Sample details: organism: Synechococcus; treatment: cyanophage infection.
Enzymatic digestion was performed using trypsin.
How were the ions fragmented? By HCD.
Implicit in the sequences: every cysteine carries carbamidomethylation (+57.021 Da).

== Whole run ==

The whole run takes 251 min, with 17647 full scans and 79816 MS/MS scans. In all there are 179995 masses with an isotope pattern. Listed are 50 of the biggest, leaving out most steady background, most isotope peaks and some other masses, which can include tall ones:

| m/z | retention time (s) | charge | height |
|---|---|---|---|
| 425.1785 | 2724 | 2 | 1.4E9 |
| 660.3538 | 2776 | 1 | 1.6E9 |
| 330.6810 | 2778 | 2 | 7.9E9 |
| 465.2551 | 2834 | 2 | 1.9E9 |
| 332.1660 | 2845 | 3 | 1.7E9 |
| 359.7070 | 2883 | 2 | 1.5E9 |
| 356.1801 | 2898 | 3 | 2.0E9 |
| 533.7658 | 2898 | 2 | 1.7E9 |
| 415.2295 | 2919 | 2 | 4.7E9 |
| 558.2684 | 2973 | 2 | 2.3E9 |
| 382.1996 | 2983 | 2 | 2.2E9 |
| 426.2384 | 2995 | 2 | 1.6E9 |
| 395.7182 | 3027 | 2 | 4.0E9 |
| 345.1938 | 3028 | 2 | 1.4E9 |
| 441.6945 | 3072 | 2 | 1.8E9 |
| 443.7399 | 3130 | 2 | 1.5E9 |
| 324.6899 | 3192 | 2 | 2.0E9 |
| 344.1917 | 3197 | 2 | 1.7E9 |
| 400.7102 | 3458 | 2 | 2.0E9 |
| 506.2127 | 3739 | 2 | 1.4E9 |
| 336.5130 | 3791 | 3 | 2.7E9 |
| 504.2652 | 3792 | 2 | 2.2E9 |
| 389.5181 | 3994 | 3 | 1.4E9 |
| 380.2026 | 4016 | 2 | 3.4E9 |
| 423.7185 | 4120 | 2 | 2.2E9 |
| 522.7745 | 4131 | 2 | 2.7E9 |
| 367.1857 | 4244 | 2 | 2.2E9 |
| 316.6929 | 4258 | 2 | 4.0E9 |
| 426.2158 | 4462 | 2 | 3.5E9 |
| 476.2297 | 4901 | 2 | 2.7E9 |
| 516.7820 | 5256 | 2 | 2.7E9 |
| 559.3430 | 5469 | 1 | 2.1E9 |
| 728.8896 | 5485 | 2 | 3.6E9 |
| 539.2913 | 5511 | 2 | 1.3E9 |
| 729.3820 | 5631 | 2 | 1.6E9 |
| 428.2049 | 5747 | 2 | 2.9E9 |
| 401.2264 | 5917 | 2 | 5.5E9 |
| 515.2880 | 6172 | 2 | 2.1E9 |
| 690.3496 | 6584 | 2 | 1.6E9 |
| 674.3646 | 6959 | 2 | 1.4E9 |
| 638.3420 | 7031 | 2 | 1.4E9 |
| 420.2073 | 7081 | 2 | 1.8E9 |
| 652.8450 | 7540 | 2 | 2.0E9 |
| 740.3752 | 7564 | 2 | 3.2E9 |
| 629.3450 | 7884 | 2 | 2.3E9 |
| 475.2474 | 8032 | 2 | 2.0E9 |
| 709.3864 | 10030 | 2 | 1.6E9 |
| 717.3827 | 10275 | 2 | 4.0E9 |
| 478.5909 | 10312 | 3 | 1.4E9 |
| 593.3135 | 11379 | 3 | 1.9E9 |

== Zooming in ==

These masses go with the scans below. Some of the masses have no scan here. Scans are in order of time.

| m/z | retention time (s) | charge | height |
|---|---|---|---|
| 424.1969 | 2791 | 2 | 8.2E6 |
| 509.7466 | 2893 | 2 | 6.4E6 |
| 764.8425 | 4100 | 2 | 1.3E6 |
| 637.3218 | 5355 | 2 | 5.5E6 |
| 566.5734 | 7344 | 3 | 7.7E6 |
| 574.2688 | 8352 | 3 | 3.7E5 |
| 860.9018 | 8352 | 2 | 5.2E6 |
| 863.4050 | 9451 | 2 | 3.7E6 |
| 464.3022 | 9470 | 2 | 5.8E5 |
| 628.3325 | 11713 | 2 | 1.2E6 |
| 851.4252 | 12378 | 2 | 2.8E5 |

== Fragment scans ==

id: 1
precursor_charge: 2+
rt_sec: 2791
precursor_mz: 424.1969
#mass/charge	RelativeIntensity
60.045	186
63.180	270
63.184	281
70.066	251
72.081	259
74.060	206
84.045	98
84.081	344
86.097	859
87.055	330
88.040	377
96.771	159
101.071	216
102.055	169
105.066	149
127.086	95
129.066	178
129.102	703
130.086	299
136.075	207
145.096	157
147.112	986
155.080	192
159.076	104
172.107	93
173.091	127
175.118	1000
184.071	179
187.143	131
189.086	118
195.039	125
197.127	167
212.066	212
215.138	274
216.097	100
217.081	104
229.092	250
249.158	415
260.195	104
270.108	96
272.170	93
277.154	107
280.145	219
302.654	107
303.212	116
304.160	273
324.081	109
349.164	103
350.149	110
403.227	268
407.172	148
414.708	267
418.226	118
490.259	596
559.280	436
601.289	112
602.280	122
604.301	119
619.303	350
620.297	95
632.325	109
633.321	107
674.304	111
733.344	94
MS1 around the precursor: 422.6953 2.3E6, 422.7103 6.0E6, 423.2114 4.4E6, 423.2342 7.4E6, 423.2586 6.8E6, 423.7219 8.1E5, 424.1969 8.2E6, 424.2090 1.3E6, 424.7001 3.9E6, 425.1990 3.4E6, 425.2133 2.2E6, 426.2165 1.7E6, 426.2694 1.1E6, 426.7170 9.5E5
Annotation:
| m/z | ion |
|---|---|
| 175.12 | y1 |
| 304.16 | y2 |
| 403.23 | y3 |
| 490.26 | y4 |
| 619.30 | y5 |
| 733.34 | y6 |
| 229.09 | b2 |
| 601.29 | y5-H2O |
| 602.28 | y5-NH3 |
| 212.07 | b2-NH3 |
| 87.06 | a1 |
| 60.05 | S immonium |
| 72.08 | V immonium |
| 84.05 | E-H2O immonium |
| 102.06 | E immonium |
Possible sequences:
* NNESVER (confidence 0.99)

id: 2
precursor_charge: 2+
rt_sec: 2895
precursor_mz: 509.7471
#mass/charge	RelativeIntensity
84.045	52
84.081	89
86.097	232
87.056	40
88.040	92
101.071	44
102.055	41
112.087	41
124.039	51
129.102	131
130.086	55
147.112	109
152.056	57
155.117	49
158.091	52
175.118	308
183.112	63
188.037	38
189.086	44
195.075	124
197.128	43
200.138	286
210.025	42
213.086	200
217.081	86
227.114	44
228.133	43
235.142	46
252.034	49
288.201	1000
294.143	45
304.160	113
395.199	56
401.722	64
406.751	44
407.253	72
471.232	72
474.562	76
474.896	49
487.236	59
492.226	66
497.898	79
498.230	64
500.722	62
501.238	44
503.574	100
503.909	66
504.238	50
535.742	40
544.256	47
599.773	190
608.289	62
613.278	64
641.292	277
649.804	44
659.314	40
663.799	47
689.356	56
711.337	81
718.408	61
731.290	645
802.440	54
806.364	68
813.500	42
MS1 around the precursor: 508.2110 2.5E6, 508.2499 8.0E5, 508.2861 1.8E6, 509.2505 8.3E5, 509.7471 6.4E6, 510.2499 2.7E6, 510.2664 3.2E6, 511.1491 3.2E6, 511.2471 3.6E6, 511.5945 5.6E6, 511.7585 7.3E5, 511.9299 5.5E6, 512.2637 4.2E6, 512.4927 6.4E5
Annotation:
| m/z | ion |
|---|---|
| 175.12 | y1 |
| 288.20 | y2 |
| 487.24 | b4 |
| 731.29 | b6 |
| 158.09 | y1-NH3 |
| 227.11 | b2-NH3 |
| 501.24 | parent-NH3^2+ |
| 84.05 | E-H2O immonium |
| 86.10 | L/I immonium |
| 88.04 | D immonium |
| 101.07 | Q immonium |
| 102.06 | E immonium |
| 112.09 | R-NH3 immonium |
Possible sequences:
* SRDQEDIR (confidence 0.30)

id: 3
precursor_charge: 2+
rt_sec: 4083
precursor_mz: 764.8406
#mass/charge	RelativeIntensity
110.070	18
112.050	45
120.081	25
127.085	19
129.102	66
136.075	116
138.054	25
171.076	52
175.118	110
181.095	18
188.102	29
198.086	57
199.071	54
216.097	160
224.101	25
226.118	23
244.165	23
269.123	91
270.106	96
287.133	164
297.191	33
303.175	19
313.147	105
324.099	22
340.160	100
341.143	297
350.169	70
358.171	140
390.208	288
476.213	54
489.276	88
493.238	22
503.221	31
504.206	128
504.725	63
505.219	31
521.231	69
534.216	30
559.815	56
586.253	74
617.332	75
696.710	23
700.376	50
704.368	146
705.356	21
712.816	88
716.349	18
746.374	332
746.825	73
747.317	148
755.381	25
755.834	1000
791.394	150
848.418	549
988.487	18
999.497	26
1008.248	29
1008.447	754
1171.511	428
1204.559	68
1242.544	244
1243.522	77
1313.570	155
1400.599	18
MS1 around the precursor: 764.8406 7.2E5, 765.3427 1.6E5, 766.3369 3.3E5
Annotation:
| m/z | ion |
|---|---|
| 175.12 | y1 |
| 303.18 | y2 |
| 390.21 | y3 |
| 489.28 | y4 |
| 617.33 | y5 |
| 704.37 | y6 |
| 791.39 | y7 |
| 848.42 | y8 |
| 1008.45 | y9 |
| 504.73 | y9^2+ |
| 1171.51 | y10 |
| 586.25 | y10^2+ |
| 1242.54 | y11 |
| 1313.57 | y12 |
| 1400.60 | y13 |
| 216.10 | b2 |
| 287.13 | b3 |
| 358.17 | b4 |
| 521.23 | b5 |
| 198.09 | b2-H2O |
| 199.07 | b2-NH3 |
| 269.12 | b3-H2O |
| 270.11 | b3-NH3 |
| 340.16 | b4-H2O |
| 341.14 | b4-NH3 |
| 503.22 | b5-H2O |
| 504.21 | b5-NH3 |
| 188.10 | a2 |
| 493.24 | a5 |
| 755.83 | parent-H2O^2+ |
| 324.10 | internal YC |
| 136.08 | Y immonium |
Possible sequences:
* QSAAYCGSSQVSQR (confidence 0.99)

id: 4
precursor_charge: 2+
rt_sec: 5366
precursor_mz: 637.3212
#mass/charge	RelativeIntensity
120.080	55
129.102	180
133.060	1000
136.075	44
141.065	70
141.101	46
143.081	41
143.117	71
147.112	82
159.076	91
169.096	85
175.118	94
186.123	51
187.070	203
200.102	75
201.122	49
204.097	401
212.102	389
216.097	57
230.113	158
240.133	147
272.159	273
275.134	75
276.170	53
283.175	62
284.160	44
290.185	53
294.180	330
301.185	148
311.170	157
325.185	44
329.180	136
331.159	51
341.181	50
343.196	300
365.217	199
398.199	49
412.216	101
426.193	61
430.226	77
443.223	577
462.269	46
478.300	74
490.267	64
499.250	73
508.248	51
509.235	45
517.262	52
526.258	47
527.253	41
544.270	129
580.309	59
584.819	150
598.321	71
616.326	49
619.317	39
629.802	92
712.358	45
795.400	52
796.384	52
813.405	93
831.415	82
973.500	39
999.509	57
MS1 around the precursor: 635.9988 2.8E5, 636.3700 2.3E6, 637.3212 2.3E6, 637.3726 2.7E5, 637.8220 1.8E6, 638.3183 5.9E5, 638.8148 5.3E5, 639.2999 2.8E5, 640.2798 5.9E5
Annotation:
| m/z | ion |
|---|---|
| 133.06 | y1 |
| 204.10 | y2 |
| 275.13 | y3 |
| 443.22 | y5 |
| 544.27 | y6 |
| 159.08 | b2 |
| 230.11 | b3 |
| 329.18 | b4 |
| 430.23 | b5 |
| 517.26 | b6 |
| 616.33 | b7 |
| 831.42 | b9 |
| 999.51 | b11 |
| 187.07 | y2-NH3 |
| 426.19 | y5-NH3 |
| 526.26 | y6-H2O |
| 141.07 | b2-H2O |
| 212.10 | b3-H2O |
| 311.17 | b4-H2O |
| 412.22 | b5-H2O |
| 499.25 | b6-H2O |
| 598.32 | b7-H2O |
| 712.36 | b8-H2O |
| 813.41 | b9-H2O |
| 301.19 | a4 |
| 141.10 | internal PA-CO |
| 143.08 | internal AA |
| 169.10 | internal PA |
| 201.12 | internal VT |
| 216.10 | internal NT |
| 240.13 | internal PAA |
| 272.16 | internal TAV |
| 341.18 | internal TPAA |
Possible sequences:
* GTAVTSVNTPAAAN (confidence 0.99)

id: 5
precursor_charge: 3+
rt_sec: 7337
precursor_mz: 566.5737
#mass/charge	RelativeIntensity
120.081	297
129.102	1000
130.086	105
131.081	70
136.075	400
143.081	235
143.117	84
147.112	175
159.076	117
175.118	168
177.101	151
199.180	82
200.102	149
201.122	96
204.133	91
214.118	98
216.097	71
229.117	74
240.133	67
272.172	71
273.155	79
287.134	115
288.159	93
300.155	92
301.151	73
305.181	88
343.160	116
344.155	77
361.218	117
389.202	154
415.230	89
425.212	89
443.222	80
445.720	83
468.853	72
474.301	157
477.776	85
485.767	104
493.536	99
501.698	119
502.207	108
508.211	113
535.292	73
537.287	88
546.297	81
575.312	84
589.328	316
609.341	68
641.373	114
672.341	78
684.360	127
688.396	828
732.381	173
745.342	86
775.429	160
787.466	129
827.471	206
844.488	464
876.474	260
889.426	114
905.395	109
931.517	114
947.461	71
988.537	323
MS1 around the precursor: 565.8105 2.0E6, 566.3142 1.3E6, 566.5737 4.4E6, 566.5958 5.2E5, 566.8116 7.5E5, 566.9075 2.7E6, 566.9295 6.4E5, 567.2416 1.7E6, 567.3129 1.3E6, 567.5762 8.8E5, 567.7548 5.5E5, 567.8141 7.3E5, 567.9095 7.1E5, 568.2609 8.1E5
Annotation: -
Possible sequences: unidentified
Several fragments fit a peptide of similar m/z: ASVTSLDVVSR [z=2] - b2 159.08, y1 175.12, y3 361.22, y5 575.31, y6 688.40, y7 775.43, y8 876.47

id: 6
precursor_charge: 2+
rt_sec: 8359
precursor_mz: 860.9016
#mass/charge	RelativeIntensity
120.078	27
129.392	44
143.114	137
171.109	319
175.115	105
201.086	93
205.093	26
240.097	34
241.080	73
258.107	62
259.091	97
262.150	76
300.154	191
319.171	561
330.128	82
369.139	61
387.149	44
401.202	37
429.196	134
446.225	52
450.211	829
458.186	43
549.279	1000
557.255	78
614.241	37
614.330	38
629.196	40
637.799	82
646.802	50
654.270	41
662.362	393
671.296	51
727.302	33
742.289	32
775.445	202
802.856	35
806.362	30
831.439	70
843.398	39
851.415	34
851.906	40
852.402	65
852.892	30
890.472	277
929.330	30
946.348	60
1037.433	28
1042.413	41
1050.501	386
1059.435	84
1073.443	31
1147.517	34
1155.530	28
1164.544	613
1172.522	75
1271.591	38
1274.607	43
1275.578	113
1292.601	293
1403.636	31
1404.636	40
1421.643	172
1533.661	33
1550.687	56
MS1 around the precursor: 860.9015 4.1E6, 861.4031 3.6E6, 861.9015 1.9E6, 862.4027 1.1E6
Annotation:
| m/z | ion |
|---|---|
| 262.15 | y2 |
| 319.17 | y3 |
| 450.21 | y4 |
| 549.28 | y5 |
| 662.36 | y6 |
| 775.45 | y7 |
| 890.47 | y8 |
| 1050.50 | y9 |
| 1164.54 | y10 |
| 1292.60 | y11 |
| 646.80 | y11^2+ |
| 1421.64 | y12 |
| 1550.69 | y13 |
| 300.15 | b3 |
| 429.20 | b4 |
| 557.26 | b5 |
| 671.30 | b6 |
| 946.35 | b8 |
| 1059.44 | b9 |
| 1172.52 | b10 |
| 1271.59 | b11 |
| 1147.52 | y10-NH3 |
| 1275.58 | y11-NH3 |
| 637.80 | y11-H2O^2+ |
| 1403.64 | y12-H2O |
| 1533.66 | y13-NH3 |
| 802.86 | y14-NH3^2+ |
| 654.27 | b6-NH3 |
| 929.33 | b8-NH3 |
| 1042.41 | b9-NH3 |
| 401.20 | a4 |
| 201.09 | internal AE |
| 240.10 | internal EQ-H2O |
| 241.08 | internal EE-H2O |
| 258.11 | internal EQ |
| 259.09 | internal EE |
| 330.13 | internal AEE |
| 369.14 | internal EEQ-H2O |
| 387.15 | internal EEQ |
| 458.19 | internal AEEQ |
| 1404.64 | y12-H2O iso1 |
Possible sequences:
* VAEEQNCDLIVMGSR (confidence 0.99)

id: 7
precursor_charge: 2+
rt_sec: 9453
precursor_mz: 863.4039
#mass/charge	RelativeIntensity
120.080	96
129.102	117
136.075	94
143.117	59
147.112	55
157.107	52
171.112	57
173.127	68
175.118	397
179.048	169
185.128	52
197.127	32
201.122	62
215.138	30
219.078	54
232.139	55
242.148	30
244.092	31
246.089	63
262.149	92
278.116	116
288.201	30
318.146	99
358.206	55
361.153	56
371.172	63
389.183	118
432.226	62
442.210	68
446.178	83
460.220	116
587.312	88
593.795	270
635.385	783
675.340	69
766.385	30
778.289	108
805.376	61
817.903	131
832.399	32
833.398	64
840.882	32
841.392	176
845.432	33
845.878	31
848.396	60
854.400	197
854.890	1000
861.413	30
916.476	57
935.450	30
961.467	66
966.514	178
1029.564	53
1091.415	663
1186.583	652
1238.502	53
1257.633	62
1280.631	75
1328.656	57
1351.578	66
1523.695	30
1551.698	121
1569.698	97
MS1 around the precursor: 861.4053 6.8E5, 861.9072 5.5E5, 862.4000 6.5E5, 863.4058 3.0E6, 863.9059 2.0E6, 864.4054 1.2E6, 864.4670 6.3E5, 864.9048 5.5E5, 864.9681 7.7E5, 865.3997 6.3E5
Annotation:
| m/z | ion |
|---|---|
| 175.12 | y1 |
| 288.20 | y2 |
| 635.39 | y5 |
| 1280.63 | y11 |
| 1569.70 | y13 |
| 446.18 | b3 |
| 778.29 | b6 |
| 1091.42 | b9 |
| 1238.50 | b10 |
| 1351.58 | b11 |
| 1551.70 | b13 |
| 157.11 | y1-H2O |
| 358.21 | y3-NH3 |
| 1523.70 | a13 |
| 854.40 | parent-H2O^2+ |
| 854.89 | parent-NH3^2+ |
| 173.13 | internal LS-CO |
| 201.12 | internal LS |
| 120.08 | F immonium |
Possible sequences:
* RCETACPTDFLSIR (confidence 0.99)

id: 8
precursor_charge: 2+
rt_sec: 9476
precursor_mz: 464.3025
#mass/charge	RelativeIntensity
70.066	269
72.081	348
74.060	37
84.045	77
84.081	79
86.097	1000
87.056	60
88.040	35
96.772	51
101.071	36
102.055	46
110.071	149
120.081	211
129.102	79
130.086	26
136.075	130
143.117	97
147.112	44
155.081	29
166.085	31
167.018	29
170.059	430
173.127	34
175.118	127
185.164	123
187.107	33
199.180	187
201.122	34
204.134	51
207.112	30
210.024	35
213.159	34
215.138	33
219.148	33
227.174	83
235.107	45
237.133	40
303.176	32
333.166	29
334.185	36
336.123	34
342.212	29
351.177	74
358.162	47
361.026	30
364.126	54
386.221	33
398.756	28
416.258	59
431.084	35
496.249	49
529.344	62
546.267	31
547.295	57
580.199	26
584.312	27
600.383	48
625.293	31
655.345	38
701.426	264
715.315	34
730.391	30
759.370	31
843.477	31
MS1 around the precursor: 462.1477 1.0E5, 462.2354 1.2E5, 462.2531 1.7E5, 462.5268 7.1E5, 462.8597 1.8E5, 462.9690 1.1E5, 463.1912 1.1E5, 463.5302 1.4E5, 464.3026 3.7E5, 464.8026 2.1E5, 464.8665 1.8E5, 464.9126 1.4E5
Annotation:
| m/z | ion |
|---|---|
| 175.12 | y1 |
| 303.18 | y2 |
| 416.26 | y3 |
| 529.34 | y4 |
| 600.38 | y5 |
| 701.43 | y6 |
| 227.17 | b2 |
| 342.21 | y6-H2O^2+ |
| 398.76 | y7-H2O^2+ |
| 199.18 | a2 |
| 74.06 | T immonium |
| 84.05 | Q-NH3 immonium |
| 86.10 | L/I immonium |
| 101.07 | Q immonium |
Possible sequences:
* LLTALLQR (confidence 0.50)
* ILTALLQR (confidence 0.50)

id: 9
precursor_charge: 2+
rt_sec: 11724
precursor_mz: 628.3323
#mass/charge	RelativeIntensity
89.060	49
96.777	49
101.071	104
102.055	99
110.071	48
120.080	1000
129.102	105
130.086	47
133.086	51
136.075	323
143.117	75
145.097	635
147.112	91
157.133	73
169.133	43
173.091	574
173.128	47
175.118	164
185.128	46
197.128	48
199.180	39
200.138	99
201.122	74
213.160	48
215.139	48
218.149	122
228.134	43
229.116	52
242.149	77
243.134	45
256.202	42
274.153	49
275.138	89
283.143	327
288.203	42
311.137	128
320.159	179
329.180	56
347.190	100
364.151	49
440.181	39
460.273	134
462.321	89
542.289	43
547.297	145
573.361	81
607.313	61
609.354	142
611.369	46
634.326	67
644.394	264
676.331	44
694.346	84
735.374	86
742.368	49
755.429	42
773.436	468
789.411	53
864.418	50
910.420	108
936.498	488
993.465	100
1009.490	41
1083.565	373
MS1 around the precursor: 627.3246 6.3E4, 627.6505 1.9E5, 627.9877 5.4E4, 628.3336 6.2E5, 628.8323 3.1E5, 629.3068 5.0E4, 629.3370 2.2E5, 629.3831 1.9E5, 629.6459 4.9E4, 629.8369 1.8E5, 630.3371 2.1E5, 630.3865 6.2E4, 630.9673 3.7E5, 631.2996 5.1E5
Annotation:
| m/z | ion |
|---|---|
| 147.11 | y1 |
| 218.15 | y2 |
| 347.19 | y3 |
| 460.27 | y4 |
| 573.36 | y5 |
| 644.39 | y6 |
| 773.44 | y7 |
| 936.50 | y8 |
| 1083.57 | y9 |
| 542.29 | y9^2+ |
| 173.09 | b2 |
| 320.16 | b3 |
| 129.10 | y1-H2O |
| 130.09 | y1-NH3 |
| 200.14 | y2-H2O |
| 201.12 | y2-NH3 |
| 329.18 | y3-H2O |
| 755.43 | y7-H2O |
| 145.10 | a2 |
| 157.13 | internal AL-CO |
| 185.13 | internal AL |
| 215.14 | internal LE-CO |
| 243.13 | internal LE |
| 283.14 | internal FY-CO |
| 311.14 | internal FY |
| 364.15 | internal YEA |
| 440.18 | internal FYE |
| 102.06 | E immonium |
| 120.08 | F immonium |
| 136.08 | Y immonium |
Possible sequences:
* TAFYEALLEAK (confidence 0.99)

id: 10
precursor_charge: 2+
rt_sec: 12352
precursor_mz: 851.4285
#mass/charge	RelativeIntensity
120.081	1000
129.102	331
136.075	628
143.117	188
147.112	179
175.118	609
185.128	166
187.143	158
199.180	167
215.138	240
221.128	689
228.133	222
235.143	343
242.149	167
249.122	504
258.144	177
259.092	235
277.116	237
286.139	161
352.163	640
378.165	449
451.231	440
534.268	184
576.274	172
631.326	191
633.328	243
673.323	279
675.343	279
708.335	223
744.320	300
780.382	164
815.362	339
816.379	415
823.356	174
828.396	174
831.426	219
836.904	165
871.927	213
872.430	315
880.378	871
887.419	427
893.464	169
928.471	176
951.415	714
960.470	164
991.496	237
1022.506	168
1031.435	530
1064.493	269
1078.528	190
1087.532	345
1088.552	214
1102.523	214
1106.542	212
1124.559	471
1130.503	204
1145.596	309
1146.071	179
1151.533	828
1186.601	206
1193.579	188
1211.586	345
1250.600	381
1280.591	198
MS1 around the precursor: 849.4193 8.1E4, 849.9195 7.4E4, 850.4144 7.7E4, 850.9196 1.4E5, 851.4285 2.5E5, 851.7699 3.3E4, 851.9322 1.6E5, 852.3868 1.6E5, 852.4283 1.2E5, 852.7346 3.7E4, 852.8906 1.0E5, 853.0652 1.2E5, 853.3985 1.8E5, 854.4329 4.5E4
Annotation:
| m/z | ion |
|---|---|
| 175.12 | y1 |
| 708.34 | y6 |
| 823.36 | y7 |
| 880.38 | y8 |
| 951.42 | y9 |
| 1064.49 | y10 |
| 1151.53 | y11 |
| 576.27 | y11^2+ |
| 1250.60 | y12 |
| 675.34 | y13^2+ |
| 352.16 | b3 |
| 451.23 | b4 |
| 816.38 | y8-CH4SO |
| 887.42 | y9-CH4SO |
| 1087.53 | y11-CH4SO |
| 1186.60 | y12-CH4SO |
| 242.15 | internal LAG |
| 120.08 | F immonium |
Possible sequences:
* GFFVVSLAGDSALM(ox)DR picked at isotope +1 (confidence 0.90)

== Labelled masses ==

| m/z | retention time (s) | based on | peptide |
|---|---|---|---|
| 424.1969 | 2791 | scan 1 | NNESVER |
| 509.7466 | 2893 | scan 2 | SRDQEDIR (only a guess) |
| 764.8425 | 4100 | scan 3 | QSAAYCGSSQVSQR |
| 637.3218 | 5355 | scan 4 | GTAVTSVNTPAAAN |
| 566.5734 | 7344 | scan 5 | unassigned |
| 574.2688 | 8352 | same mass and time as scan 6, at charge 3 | VAEEQNCDLIVMGSR |
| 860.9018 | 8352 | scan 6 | VAEEQNCDLIVMGSR |
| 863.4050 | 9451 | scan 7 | RCETACPTDFLSIR |
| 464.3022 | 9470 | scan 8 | LLTALLQR (I or L uncertain) |
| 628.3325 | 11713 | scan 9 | TAFYEALLEAK |
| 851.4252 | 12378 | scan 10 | GFFVVSLAGDSALM(ox)DR picked at isotope +1 |